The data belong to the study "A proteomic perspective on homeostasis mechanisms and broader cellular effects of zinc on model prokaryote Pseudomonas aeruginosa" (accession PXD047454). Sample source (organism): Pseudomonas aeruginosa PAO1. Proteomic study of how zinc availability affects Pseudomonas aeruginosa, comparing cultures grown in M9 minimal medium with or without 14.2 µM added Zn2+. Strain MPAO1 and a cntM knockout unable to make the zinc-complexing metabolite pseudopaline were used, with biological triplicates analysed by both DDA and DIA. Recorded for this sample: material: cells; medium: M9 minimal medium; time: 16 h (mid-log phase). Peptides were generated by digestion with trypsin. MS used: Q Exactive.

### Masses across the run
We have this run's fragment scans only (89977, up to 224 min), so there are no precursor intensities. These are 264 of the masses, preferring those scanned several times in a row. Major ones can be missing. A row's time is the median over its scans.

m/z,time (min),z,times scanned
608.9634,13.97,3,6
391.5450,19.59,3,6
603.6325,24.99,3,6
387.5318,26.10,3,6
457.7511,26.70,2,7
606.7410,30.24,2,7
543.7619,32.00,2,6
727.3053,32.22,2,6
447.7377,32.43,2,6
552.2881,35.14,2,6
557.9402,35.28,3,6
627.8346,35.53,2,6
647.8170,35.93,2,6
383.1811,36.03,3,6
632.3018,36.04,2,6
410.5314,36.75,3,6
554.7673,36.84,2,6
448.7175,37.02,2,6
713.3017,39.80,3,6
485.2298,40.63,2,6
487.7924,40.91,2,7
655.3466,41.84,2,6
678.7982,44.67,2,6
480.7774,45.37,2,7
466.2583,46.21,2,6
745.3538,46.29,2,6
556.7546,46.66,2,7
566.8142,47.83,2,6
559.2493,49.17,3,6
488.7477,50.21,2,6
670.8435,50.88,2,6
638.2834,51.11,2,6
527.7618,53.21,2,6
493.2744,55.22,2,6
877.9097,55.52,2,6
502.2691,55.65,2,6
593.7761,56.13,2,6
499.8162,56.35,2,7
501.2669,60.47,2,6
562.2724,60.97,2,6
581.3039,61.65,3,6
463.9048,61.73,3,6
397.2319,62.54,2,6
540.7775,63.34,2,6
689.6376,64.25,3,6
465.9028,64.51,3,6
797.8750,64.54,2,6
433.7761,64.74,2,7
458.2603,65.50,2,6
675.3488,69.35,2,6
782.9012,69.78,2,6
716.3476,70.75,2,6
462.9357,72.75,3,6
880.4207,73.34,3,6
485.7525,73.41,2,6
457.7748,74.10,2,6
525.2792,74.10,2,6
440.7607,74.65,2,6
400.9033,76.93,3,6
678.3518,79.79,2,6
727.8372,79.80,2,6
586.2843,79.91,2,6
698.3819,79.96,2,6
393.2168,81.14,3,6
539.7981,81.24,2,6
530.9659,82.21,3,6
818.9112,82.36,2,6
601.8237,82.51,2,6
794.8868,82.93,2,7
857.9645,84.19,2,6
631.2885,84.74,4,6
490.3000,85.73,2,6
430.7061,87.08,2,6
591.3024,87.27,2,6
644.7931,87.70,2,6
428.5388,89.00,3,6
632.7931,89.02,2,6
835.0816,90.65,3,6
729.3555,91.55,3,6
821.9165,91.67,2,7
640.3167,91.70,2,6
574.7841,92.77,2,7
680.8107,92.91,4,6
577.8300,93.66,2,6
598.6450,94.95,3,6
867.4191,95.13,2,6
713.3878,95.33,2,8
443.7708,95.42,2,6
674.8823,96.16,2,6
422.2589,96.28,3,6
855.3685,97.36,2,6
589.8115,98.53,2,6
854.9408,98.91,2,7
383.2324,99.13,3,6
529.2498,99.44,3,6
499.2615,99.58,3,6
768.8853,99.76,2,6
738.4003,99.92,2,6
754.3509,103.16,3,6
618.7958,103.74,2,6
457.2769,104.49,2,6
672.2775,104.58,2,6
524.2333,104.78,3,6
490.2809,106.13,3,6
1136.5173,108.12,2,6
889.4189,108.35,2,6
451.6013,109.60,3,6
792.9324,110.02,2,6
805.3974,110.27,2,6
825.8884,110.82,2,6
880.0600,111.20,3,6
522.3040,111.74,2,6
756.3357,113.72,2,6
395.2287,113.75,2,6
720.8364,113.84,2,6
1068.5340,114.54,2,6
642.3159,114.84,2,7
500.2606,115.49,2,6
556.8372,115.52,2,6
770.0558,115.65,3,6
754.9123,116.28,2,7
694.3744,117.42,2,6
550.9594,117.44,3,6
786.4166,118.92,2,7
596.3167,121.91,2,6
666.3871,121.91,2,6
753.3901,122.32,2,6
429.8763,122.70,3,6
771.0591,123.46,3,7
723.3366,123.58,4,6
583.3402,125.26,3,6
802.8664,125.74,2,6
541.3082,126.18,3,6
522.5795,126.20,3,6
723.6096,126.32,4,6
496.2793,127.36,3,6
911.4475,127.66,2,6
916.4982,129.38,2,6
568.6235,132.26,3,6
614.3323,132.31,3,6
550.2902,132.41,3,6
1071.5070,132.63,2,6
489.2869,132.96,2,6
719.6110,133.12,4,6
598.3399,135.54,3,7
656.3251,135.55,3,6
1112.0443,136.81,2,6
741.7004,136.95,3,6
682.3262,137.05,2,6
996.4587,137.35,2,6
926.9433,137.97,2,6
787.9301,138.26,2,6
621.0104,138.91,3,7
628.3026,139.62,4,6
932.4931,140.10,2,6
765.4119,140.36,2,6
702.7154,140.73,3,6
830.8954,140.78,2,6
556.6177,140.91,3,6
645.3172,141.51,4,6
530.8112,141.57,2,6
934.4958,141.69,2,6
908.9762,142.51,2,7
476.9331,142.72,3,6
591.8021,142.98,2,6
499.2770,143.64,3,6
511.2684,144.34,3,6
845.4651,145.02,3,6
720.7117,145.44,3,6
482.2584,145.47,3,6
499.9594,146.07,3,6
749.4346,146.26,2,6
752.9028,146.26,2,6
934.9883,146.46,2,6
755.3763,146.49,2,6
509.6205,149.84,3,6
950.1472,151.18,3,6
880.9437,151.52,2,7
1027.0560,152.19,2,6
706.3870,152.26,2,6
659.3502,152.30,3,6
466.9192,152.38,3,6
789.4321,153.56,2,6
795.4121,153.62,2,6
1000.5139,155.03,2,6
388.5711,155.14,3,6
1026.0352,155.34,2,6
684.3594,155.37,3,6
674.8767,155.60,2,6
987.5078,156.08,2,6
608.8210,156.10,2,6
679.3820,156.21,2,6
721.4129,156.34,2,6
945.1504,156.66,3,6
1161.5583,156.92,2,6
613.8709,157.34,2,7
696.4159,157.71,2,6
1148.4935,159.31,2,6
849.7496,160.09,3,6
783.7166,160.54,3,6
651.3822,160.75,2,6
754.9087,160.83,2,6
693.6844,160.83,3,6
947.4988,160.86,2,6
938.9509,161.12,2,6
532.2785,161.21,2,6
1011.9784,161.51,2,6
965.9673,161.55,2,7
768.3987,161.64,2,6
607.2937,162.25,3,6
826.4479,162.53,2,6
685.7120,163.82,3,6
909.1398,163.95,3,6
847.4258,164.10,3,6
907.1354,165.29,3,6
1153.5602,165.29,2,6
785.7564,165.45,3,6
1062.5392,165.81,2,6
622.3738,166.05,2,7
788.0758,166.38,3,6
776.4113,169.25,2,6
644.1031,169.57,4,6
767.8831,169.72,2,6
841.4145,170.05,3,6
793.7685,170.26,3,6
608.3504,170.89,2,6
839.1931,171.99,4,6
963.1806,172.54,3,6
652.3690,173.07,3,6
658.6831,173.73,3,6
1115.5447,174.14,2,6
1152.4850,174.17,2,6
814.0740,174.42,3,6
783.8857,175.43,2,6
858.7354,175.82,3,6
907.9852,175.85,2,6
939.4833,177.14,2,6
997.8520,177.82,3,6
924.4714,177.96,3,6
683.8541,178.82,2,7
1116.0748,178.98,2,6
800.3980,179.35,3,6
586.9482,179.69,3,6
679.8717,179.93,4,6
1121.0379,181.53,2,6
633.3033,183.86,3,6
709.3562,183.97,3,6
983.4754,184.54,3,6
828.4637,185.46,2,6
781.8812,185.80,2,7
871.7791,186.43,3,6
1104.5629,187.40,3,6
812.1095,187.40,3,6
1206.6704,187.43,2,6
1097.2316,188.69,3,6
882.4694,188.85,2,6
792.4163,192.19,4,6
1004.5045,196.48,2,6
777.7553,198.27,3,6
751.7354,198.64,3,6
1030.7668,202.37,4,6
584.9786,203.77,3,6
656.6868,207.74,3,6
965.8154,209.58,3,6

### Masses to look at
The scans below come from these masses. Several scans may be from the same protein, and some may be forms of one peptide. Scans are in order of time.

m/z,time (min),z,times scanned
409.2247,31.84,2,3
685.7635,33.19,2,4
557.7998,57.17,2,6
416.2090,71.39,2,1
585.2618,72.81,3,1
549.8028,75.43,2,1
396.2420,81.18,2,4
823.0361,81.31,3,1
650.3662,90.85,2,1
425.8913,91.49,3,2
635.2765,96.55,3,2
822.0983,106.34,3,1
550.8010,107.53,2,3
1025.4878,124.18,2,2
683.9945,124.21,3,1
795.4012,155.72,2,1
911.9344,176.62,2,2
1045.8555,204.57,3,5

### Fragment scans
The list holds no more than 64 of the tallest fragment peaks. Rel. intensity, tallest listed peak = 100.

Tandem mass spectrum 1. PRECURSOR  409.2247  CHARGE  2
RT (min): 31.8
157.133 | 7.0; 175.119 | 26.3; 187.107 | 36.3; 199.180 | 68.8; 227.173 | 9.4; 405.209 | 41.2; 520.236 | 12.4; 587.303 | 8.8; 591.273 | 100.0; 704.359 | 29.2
Fragment annotation:
175.119	y1 +R
405.209	y3 +TE
520.236	y4 +D
591.273	y5 +A
704.359	y6 +L
227.173	b2 +LL
199.180	a2
Sequence: LLADTER (confidence 0.99)
From: Pyridoxine/pyridoxamine 5'-phosphate oxidase (pdxH, Q9I4S5)

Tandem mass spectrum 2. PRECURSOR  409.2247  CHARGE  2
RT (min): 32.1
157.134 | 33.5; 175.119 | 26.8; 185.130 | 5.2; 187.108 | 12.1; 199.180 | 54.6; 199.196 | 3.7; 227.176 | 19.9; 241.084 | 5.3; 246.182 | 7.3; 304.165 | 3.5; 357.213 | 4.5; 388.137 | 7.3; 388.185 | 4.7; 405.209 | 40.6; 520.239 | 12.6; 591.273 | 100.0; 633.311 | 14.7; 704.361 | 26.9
The same precursor as scan 1 and at about the same time. The peaks in common include that scan's b2, y1, y3, y4, y5 and y6.
Fragment annotation:
175.119	y1 +R
304.165	y2 +E
405.209	y3 +T
520.239	y4 +D
591.273	y5 +A
704.361	y6 +L
227.176	b2 +LL
388.185	y3-NH3
199.180	a2
157.134	int(LA-CO)
185.130	int(LA)
Sequence: LLADTER (confidence 0.99)
From: Pyridoxine/pyridoxamine 5'-phosphate oxidase (pdxH, Q9I4S5)

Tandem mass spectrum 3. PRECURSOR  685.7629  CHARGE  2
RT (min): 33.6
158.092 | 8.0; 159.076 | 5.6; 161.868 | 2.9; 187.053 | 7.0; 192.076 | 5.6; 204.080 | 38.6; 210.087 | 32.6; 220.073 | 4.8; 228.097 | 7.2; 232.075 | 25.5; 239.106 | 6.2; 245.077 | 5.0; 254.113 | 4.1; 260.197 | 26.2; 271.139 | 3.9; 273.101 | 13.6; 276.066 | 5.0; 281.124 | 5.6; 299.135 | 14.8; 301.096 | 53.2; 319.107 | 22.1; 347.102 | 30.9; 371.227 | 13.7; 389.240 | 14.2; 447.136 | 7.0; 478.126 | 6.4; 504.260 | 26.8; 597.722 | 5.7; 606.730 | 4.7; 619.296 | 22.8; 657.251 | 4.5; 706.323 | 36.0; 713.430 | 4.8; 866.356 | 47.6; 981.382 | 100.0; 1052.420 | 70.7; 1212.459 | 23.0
Fragment annotation:
260.197	y2 +LK
389.240	y3 +E
504.260	y4 +D
619.296	y5 +D
706.323	y6 +S
866.356	y7 +C(+57.02)
981.382	y8 +D
1052.420	y9 +A
1212.459	y10 +C(+57.02)
606.730	y10²⁺
657.251	y11²⁺ +T
159.076	b2 +GT
319.107	b3 +C(+57.02)
371.227	y3-H2O
597.722	y10-H2O²⁺
301.096	b3-H2O
204.080	int(C(+57.02)A-CO)
232.075	int(C(+57.02)A)
245.077	int(DE)
276.066	int(DC(+57.02))
347.102	int(C(+57.02)AD)
447.136	int(SDDE)
478.126	int(DC(+57.02)SD)
Sequence: GTC(+57.02)ADC(+57.02)SDDELK (confidence 0.99)
From: Cytochrome c5 (cycB, Q9HTQ4)

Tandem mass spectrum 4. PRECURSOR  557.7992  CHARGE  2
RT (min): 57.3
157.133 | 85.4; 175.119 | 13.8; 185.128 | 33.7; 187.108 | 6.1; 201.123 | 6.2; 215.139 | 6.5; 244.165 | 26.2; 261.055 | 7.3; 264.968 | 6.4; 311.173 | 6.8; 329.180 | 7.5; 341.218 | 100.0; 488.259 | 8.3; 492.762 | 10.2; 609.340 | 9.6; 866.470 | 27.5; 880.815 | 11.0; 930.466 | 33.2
Fragment annotation:
244.165	y2 +PK
341.218	y3 +P
930.466	y9
185.128	b2 +AI
329.180	b4 +SG
866.470	y9-CH4SO
311.173	b4-H2O
609.340	b7-H2O
157.133	a2
201.123	int(IS)
Sequence: AISGINAM(+15.99)PPK (confidence 0.99)
From: Cytochrome c5 (cycB, Q9HTQ4)

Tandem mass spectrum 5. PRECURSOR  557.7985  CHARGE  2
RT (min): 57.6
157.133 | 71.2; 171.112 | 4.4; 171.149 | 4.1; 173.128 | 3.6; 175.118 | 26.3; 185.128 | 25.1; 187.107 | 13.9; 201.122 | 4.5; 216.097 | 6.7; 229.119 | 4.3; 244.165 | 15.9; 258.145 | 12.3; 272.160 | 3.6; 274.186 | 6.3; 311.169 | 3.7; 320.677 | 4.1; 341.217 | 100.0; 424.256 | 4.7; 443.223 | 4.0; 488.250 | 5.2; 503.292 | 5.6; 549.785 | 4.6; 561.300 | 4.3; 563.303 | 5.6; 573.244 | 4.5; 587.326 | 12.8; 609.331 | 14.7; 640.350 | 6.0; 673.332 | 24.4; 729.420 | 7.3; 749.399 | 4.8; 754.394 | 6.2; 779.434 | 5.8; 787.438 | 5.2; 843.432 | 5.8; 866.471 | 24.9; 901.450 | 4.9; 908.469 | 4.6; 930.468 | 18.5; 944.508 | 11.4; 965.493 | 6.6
The same precursor as scan 4 and at about the same time. Recurring here: that scan's b2, y2, y3 and y9.
Fragment annotation:
244.165	y2 +PK
341.217	y3 +P
488.250	y4 +M(+15.99)
673.332	y6 +NA
843.432	y8 +GI
930.468	y9 +S
185.128	b2 +AI
272.160	b3 +S
779.434	y8-CH4SO
866.471	y9-CH4SO
311.169	b4-H2O
424.256	b5-H2O
609.331	b7-H2O
157.133	a2
171.112	int(GI)
173.128	int(IS-CO)
201.122	int(IS)
258.145	int(ISG)
Sequence: AISGINAM(+15.99)PPK (confidence 0.99)
From: Cytochrome c5 (cycB, Q9HTQ4)

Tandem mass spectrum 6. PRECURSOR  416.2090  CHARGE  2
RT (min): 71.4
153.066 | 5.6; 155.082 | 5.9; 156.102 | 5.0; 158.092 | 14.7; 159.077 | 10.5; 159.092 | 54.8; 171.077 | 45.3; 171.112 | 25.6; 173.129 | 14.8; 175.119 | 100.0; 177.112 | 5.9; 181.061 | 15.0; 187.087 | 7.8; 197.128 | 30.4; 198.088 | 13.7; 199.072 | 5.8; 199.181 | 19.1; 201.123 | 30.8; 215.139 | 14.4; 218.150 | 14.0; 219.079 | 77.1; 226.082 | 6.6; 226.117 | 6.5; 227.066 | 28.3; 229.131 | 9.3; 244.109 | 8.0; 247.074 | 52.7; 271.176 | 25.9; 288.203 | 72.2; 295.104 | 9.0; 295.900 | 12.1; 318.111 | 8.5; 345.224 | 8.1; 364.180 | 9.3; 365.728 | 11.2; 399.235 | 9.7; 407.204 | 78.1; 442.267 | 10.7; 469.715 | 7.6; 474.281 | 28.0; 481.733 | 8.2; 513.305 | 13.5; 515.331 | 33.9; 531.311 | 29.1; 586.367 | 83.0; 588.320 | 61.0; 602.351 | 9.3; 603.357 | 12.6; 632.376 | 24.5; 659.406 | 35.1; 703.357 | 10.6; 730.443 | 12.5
Fragment annotation:
175.119	y1 +R
288.203	y2 +L
474.281	y3 +W
531.311	y4 +G
588.320	y5 +G
703.357	y6 +D
158.092	y1-NH3
271.176	y2-NH3
226.082	b2-H2O
227.066	b2-NH3
407.204	p-H2O²⁺
244.109	int(GW)
159.092	imm W
Sequence: QDGGWLR (confidence 0.99)
From: Pyridoxine/pyridoxamine 5'-phosphate oxidase (pdxH, Q9I4S5)
Probable co-eluting peptide: DMAVAGLR, 2+, precursor 416.72. Ions: b2 247.074, b3 318.111, y3 345.224, y5 515.331, y6 586.367

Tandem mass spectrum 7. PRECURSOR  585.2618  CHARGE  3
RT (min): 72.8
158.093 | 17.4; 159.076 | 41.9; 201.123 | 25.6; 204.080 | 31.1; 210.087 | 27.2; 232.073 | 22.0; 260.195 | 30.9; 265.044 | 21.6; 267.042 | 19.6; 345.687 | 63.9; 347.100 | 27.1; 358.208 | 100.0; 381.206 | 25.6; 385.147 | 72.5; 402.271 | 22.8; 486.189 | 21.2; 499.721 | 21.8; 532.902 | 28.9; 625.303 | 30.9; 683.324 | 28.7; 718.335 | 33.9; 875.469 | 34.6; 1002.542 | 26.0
Against scan 3, this peptide measures about 383.25 Da heavier. Recurring here: that scan's b2 and y2. Moved by the same mass: that scan's y5 to 1002.542 (y9 here).
Fragment annotation:
260.195	y2 +IK
402.271	y4 +AA
1002.542	y9
625.303	y11²⁺ +C(+57.02)S
718.335	y13²⁺ +AD
159.076	b2 +GT
347.100	int(C(+57.02)AD)
Sequence: GTC(+57.02)ADC(+57.02)SDDELKAAIK (confidence 0.90)
From: Cytochrome c5 (cycB, Q9HTQ4)

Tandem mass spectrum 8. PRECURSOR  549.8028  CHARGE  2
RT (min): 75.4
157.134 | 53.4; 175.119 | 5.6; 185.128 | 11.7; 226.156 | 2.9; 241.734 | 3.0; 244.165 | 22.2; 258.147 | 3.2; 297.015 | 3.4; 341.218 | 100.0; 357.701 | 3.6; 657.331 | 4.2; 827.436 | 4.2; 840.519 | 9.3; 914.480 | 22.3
Relative to scan 5, the neutral mass is about 15.99 Da lighter. Recurring here: scan 5's b2, y2 and y3. Shifted by that mass: scan 5's y6 to 657.331, y8 to 827.436, y9 to 914.480.
Fragment annotation:
244.165	y2 +PK
341.218	y3 +P
657.331	y6 +NAM
827.436	y8 +GI
914.480	y9 +S
185.128	b2 +AI
226.156	y2-H2O
157.134	a2
258.147	int(ISG)
Sequence: AISGINAMPPK (confidence 0.99)
From: Cytochrome c5 (cycB, Q9HTQ4)

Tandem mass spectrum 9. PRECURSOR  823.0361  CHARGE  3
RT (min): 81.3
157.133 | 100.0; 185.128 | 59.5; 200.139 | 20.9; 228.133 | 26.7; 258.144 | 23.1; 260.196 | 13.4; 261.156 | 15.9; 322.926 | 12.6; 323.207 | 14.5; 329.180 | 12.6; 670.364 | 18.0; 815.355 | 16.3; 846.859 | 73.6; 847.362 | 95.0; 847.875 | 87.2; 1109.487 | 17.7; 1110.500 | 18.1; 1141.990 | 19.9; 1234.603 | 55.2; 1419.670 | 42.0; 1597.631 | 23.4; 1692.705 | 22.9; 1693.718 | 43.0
Fragment annotation:
260.196	y2 +LK
1692.705	y15
846.859	y15²⁺
185.128	b2 +AI
329.180	b4 +SG
157.133	a2
258.144	int(ISG)
323.207	int(PPK)
847.362	y15²⁺ 13C
1693.718	y15 13C
Sequence: AISGINAM(+15.99)PPKGTC(+57.02)ADC(+57.02)SDDELK as its M+1 isotope (confidence 0.60)
From: Cytochrome c5 (cycB, Q9HTQ4), if the peptide is right

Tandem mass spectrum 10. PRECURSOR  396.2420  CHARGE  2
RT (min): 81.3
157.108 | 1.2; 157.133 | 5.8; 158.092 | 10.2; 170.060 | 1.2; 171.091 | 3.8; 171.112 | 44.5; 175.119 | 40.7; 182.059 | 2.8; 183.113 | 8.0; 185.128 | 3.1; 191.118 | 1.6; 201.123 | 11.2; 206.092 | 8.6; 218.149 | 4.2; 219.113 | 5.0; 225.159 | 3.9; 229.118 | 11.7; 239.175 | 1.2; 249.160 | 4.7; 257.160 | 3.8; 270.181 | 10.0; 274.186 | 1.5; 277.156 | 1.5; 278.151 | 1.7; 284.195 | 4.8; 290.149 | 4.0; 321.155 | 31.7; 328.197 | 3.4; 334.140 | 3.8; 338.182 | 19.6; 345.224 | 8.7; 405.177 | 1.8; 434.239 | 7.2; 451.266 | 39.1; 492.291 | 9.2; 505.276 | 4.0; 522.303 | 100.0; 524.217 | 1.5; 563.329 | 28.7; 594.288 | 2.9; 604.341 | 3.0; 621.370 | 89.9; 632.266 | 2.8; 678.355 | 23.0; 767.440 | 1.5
Fragment annotation:
175.119	y1 +R
338.182	y2 +Y
451.266	y3 +I
522.303	y4 +A
621.370	y5 +V
171.112	b2 +GI
270.181	b3 +V
157.108	y1-H2O
158.092	y1-NH3
321.155	y2-NH3
434.239	y3-NH3
505.276	y4-NH3
604.341	y5-NH3
157.133	int(AI-CO)
185.128	int(AI)
249.160	int(IY-CO)
277.156	int(IY)
284.195	int(IVA)
Sequence: GIVAIYR (confidence 0.99)
From: Multidrug efflux outer membrane protein OprN (oprN, Q9I0Y7)

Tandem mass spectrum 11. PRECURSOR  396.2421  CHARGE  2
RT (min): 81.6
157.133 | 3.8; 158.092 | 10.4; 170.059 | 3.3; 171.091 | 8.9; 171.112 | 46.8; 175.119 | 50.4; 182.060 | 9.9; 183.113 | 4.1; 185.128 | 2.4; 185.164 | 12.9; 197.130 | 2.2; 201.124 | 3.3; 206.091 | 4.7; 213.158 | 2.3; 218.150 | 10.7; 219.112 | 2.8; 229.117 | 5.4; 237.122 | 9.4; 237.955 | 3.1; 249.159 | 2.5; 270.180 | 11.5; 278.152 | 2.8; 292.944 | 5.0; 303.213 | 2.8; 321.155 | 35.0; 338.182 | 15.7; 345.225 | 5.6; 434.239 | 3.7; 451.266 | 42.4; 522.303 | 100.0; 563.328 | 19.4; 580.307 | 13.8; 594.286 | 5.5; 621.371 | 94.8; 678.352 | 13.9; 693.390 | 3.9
Same precursor as scan 10 and at about the same time. The peaks in common include scan 10's b2, b3, y1, y2, y3, y4 and y5.
Fragment annotation:
175.119	y1 +R
338.182	y2 +Y
451.266	y3 +I
522.303	y4 +A
621.371	y5 +V
171.112	b2 +GI
270.180	b3 +V
158.092	y1-NH3
321.155	y2-NH3
434.239	y3-NH3
157.133	int(AI-CO)
185.128	int(AI)
185.164	int(IV-CO)
213.158	int(IV)
Sequence: GIVAIYR (confidence 0.99)
From: Multidrug efflux outer membrane protein OprN (oprN, Q9I0Y7)

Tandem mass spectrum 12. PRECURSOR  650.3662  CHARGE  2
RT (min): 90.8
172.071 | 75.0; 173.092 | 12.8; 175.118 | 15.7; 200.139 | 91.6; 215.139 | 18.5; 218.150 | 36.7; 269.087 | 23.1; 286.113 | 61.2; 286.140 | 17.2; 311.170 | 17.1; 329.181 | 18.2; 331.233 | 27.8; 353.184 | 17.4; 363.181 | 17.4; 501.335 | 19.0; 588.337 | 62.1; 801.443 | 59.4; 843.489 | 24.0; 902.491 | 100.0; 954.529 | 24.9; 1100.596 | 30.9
Fragment annotation:
218.150	y2 +AK
331.233	y3 +L
501.335	y5 +GL
843.489	y9
1100.596	y11 +EQ
200.139	b2 +AK
329.181	b3 +E
954.529	y10-NH3
311.170	b3-H2O
286.140	int(GLD)
Sequence: AKEQGGLDGLLAK (confidence 0.99)
From: Cytochrome c5 (cycB, Q9HTQ4)

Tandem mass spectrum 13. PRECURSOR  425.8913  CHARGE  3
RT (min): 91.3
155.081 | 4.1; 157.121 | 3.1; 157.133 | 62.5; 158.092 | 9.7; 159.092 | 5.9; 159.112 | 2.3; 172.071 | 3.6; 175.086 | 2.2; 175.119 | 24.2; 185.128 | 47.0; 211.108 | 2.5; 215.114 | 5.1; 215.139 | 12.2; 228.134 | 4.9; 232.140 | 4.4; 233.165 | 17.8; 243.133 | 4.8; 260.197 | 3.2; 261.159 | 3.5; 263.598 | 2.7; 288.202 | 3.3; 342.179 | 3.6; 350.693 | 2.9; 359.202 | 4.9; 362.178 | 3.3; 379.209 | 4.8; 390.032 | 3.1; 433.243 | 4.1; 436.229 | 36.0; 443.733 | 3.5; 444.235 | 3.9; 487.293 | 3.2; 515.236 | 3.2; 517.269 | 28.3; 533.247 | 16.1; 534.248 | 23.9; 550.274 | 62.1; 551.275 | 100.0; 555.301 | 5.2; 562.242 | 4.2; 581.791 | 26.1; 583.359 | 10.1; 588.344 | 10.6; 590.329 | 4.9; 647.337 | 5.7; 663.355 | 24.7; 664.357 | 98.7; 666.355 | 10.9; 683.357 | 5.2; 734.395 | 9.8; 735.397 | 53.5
Fragment annotation:
175.119	y1 +R
359.202	y3 +PS
350.693	y6²⁺ +QGR
443.733	y7²⁺ +W
517.269	y8²⁺ +F
581.791	y9²⁺ +E
243.133	b2 +IE
551.275	b9²⁺
158.092	y1-NH3
342.179	y3-NH3
555.301	y5-NH3
683.357	y6-NH3
215.139	a2
159.092	imm W
444.235	y7²⁺ 13C
Sequence: IEFWQGRPSR (confidence 0.99)
From: Pyridoxine/pyridoxamine 5'-phosphate oxidase (pdxH, Q9I4S5)

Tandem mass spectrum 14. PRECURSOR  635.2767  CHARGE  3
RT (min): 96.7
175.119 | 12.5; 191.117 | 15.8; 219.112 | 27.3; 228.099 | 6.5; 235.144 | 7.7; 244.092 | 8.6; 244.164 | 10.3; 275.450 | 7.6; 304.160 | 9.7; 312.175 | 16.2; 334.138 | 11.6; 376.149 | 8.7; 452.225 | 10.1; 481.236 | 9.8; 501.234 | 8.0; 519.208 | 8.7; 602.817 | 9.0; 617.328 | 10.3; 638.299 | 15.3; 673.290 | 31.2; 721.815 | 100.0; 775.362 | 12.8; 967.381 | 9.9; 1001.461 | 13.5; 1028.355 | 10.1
Fragment annotation:
175.119	y1 +R
452.225	y4 +GGY
638.299	y5 +W
775.362	y6 +H
1001.461	y8 +PE
501.234	y8²⁺
673.290	y11²⁺ +PSC(+57.02)
721.815	y12²⁺ +P
219.112	b2 +FA
334.138	b3 +D
191.117	a2
244.092	int(DQ)
Sequence: FADQPPSC(+57.02)PEHWGGYR (confidence 0.99)
From: Pyridoxine/pyridoxamine 5'-phosphate oxidase (pdxH, Q9I4S5)

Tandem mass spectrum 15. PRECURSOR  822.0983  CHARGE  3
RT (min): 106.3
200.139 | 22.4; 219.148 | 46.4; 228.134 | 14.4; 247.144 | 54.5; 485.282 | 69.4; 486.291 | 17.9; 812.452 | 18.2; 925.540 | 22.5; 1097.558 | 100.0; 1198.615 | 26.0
Fragment annotation:
1097.558	y11
1198.615	y12 +T
228.134	b2 +QV
200.139	a2
Sequence: QVVQSLQAQNAVTPSGVVEAGPER (confidence 0.60)
From: Probable Resistance-Nodulation-Cell Division (RND) efflux transporter (PA0158, Q9I6X4), if the peptide is right

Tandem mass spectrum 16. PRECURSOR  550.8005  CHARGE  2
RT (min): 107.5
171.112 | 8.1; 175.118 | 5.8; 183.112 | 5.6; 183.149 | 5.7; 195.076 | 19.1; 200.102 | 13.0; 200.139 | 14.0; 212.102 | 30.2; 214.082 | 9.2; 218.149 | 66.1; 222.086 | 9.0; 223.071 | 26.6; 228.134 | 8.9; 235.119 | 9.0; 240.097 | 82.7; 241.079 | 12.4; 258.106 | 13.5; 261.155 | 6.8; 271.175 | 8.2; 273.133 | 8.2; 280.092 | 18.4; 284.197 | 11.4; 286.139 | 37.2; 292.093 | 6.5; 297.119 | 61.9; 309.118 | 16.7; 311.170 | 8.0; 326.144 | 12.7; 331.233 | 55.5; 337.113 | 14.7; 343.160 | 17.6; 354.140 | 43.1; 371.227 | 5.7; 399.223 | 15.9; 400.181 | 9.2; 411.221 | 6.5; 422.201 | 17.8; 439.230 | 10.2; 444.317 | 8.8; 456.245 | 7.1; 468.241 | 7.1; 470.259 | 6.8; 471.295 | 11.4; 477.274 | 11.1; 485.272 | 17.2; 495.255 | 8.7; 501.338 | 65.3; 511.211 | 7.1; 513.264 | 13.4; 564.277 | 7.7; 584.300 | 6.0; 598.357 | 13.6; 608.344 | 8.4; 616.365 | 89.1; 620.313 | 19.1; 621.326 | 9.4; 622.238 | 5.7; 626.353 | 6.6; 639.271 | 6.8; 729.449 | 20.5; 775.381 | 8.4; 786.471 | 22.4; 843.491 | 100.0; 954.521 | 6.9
Relative to scan 12, the neutral mass is about 199.13 Da lighter. Recurring here: scan 12's y2, y3, y5 and y9.
Fragment annotation:
218.149	y2 +AK
331.233	y3 +L
444.317	y4 +L
501.338	y5 +G
616.365	y6 +D
729.449	y7 +L
786.471	y8 +G
843.491	y9 +G
258.106	b2 +EQ
200.139	y2-H2O
598.357	y6-H2O
954.521	y10-NH3
477.274	y10-H2O²⁺
240.097	b2-H2O
241.079	b2-NH3
297.119	b3-H2O
354.140	b4-H2O
639.271	b7-H2O
171.112	int(GL)
228.134	int(GGL)
284.197	int(GLL)
286.139	int(GLD)
343.160	int(GGLD)
399.223	int(LDGL)
Sequence: EQGGLDGLLAK (confidence 0.99)
From: Cytochrome c5 (cycB, Q9HTQ4)

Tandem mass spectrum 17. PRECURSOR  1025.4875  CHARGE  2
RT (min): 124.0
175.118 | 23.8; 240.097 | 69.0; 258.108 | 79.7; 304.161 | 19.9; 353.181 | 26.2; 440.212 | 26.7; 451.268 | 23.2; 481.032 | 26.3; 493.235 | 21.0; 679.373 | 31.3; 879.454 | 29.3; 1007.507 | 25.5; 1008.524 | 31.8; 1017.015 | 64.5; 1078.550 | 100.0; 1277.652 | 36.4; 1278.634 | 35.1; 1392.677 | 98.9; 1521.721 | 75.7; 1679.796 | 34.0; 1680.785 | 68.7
Fragment annotation:
175.118	y1 +R
451.268	y3 +LY
679.373	y5 +VE
879.454	y7 +AE
1007.507	y8 +Q
1078.550	y9 +A
1277.652	y11 +AQ
1392.677	y12 +D
1521.721	y13 +E
1679.796	y15 +SA
258.108	b2 +EQ
240.097	b2-H2O
353.181	b3-H2O
440.212	b4-H2O
Sequence: EQLSAEDAQAQAEVELYR (confidence 0.99)
From: Multidrug efflux outer membrane protein OprN (oprN, Q9I0Y7)

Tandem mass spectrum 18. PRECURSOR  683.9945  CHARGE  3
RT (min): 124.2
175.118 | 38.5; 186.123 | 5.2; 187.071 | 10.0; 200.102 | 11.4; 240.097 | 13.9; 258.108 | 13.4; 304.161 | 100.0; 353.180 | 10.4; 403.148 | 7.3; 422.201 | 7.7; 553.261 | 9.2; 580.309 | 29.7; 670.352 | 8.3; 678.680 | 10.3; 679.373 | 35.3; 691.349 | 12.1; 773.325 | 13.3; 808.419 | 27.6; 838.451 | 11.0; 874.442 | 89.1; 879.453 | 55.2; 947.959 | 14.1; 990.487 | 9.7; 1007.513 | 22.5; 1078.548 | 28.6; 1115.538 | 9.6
Same neutral mass as scan 17, at another charge and at about the same time. Shared peaks include that scan's b2, y1, y5, y7, y8 and y9.
Fragment annotation:
175.118	y1 +R
580.309	y4 +ELY
679.373	y5 +V
808.419	y6 +E
879.453	y7 +A
1007.513	y8 +Q
1078.548	y9 +A
258.108	b2 +EQ
773.325	b7
990.487	y8-NH3
240.097	b2-H2O
353.180	b3-H2O
187.071	int(DA)
200.102	int(AQ)
403.148	int(SAED)
Sequence: EQLSAEDAQAQAEVELYR (confidence 0.99)
From: Multidrug efflux outer membrane protein OprN (oprN, Q9I0Y7)

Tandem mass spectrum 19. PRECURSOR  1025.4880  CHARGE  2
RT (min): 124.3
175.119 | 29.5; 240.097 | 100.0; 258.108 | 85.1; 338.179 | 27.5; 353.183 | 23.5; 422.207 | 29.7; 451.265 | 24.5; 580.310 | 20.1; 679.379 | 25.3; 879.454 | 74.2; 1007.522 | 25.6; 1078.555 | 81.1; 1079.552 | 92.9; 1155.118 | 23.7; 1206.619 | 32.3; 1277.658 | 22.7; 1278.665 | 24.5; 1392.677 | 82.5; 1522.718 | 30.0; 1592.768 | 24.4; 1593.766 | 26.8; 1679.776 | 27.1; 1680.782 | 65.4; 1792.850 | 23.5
Same neutral mass as scan 18, in a different charge state and at about the same time. Recurring here: scan 18's b2, y1, y4, y5, y7, y8 and y9.
Fragment annotation:
175.119	y1 +R
338.179	y2 +Y
451.265	y3 +L
580.310	y4 +E
679.379	y5 +V
879.454	y7 +AE
1007.522	y8 +Q
1078.555	y9 +A
1206.619	y10 +Q
1277.658	y11 +A
1392.677	y12 +D
1592.768	y14 +AE
1679.776	y15 +S
1792.850	y16 +L
258.108	b2 +EQ
240.097	b2-H2O
353.183	b3-H2O
1079.552	y9 13C
1278.665	y11 13C
1593.766	y14 13C
Sequence: EQLSAEDAQAQAEVELYR (confidence 0.99)
From: Multidrug efflux outer membrane protein OprN (oprN, Q9I0Y7)

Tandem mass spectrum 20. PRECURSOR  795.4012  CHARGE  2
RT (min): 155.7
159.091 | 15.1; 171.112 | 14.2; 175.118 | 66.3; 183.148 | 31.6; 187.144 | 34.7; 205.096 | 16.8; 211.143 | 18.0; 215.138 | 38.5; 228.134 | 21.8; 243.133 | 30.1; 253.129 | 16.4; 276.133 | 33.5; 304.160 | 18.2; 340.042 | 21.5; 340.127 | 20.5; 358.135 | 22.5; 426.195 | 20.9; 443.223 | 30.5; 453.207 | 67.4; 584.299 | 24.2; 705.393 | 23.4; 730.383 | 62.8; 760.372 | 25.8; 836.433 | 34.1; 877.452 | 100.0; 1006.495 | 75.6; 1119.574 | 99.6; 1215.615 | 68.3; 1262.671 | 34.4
Fragment annotation:
175.118	y1 +R
730.383	y7
877.452	y8 +F
1006.495	y9 +E
1119.574	y10 +L
358.135	b4
584.299	b6 +IL
340.127	b4-H2O
453.207	b5-H2O
205.096	int(FG)
215.138	int(LE-CO)
228.134	int(NI)
243.133	int(LE)
Sequence: EGGNILEFGEALNAR (confidence 0.90)
From: Probable Resistance-Nodulation-Cell Division (RND) efflux transporter (PA0158, Q9I6X4)

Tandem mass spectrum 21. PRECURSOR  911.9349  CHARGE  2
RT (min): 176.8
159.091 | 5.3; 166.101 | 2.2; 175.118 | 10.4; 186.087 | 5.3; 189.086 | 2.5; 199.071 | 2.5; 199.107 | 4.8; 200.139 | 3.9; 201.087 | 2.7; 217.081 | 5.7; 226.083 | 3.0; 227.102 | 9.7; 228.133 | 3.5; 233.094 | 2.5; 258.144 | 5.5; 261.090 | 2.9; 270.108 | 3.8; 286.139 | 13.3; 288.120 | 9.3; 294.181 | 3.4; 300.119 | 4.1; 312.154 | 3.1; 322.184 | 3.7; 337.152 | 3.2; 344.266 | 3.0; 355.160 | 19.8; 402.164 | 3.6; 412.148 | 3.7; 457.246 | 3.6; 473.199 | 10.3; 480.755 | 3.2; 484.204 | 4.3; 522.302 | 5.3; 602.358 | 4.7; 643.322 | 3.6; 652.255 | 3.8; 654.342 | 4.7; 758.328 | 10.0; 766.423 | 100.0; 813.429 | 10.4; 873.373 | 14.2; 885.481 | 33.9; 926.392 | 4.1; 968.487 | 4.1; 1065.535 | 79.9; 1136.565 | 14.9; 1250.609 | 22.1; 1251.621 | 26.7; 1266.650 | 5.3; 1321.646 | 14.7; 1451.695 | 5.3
Fragment annotation:
175.118	y1 +R
322.184	y2 +F
522.302	y4 +SL
766.423	y6 +PF
968.487	y8 +SD
1065.535	y9 +P
1136.565	y10 +A
1250.609	y11 +N
1321.646	y12 +A
286.139	b3 +DGL
758.328	b8
355.160	b4-H2O
484.204	b5-H2O
258.144	a3
186.087	int(AN)
189.086	int(SE-CO)
199.071	int(SE-H2O)
201.087	int(EA)
217.081	int(SE)
270.108	int(SEA-H2O)
288.120	int(SEA)
300.119	int(PSD)
402.164	int(SEAN)
1251.621	y11 13C
Sequence: DGLSEANAPSDPFSLFR (confidence 0.99)
From: Pyridoxine/pyridoxamine 5'-phosphate oxidase (pdxH, Q9I4S5)

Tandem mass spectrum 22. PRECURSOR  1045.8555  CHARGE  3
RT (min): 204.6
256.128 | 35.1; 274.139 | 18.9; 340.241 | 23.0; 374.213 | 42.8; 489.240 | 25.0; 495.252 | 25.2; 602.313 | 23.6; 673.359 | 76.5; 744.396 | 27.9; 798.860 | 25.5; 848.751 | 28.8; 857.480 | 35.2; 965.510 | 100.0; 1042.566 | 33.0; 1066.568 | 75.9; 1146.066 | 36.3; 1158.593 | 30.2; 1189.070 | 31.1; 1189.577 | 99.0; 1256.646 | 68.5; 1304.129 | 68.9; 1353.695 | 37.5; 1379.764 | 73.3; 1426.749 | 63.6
Fragment annotation: none
Sequence: unknown

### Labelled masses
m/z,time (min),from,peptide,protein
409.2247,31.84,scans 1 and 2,LLADTER,pdxH
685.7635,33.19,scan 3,GTC(+57.02)ADC(+57.02)SDDELK,cycB
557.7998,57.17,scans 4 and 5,AISGINAM(+15.99)PPK,cycB
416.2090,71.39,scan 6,QDGGWLR,pdxH
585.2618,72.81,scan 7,GTC(+57.02)ADC(+57.02)SDDELKAAIK,cycB
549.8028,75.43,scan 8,AISGINAMPPK,cycB
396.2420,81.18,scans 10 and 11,GIVAIYR,oprN
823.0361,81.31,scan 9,AISGINAM(+15.99)PPKGTC(+57.02)ADC(+57.02)SDDELK as its M+1 isotope (uncertain),"cycB, if the peptide is right"
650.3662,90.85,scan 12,AKEQGGLDGLLAK,cycB
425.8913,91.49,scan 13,IEFWQGRPSR,pdxH
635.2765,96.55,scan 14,FADQPPSC(+57.02)PEHWGGYR,pdxH
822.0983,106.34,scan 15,QVVQSLQAQNAVTPSGVVEAGPER (uncertain),"Probable Resistance-Nodulation-Cell Division (RND) efflux transporter (Q9I6X4), if the peptide is right"
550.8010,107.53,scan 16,EQGGLDGLLAK,cycB
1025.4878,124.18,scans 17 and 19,EQLSAEDAQAQAEVELYR,oprN
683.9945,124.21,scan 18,EQLSAEDAQAQAEVELYR,oprN
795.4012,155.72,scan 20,EGGNILEFGEALNAR,Probable Resistance-Nodulation-Cell Division (RND) efflux transporter (Q9I6X4)
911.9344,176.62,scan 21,DGLSEANAPSDPFSLFR,pdxH
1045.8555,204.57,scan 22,no label,-

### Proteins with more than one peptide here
- Scans 1, 2, 6, 13, 14 and 21: 5 peptides of Pyridoxine/pyridoxamine 5'-phosphate oxidase (pdxH, Q9I4S5). These scans cover residues 15-31, 156-162, 164-179, 185-194 and 204-210 of its 215 residues.
- Scans 3, 4, 5, 7, 8, 12 and 16: 5 peptides of Cytochrome c5 (cycB, Q9HTQ4). These scans cover residues 92-131 of its 136 residues. Scan 9 may belong here too.
- Scans 10, 11, 17, 18 and 19: 2 peptides of Multidrug efflux outer membrane protein OprN (oprN, Q9I0Y7). These scans cover residues 438-462 of its 472 residues.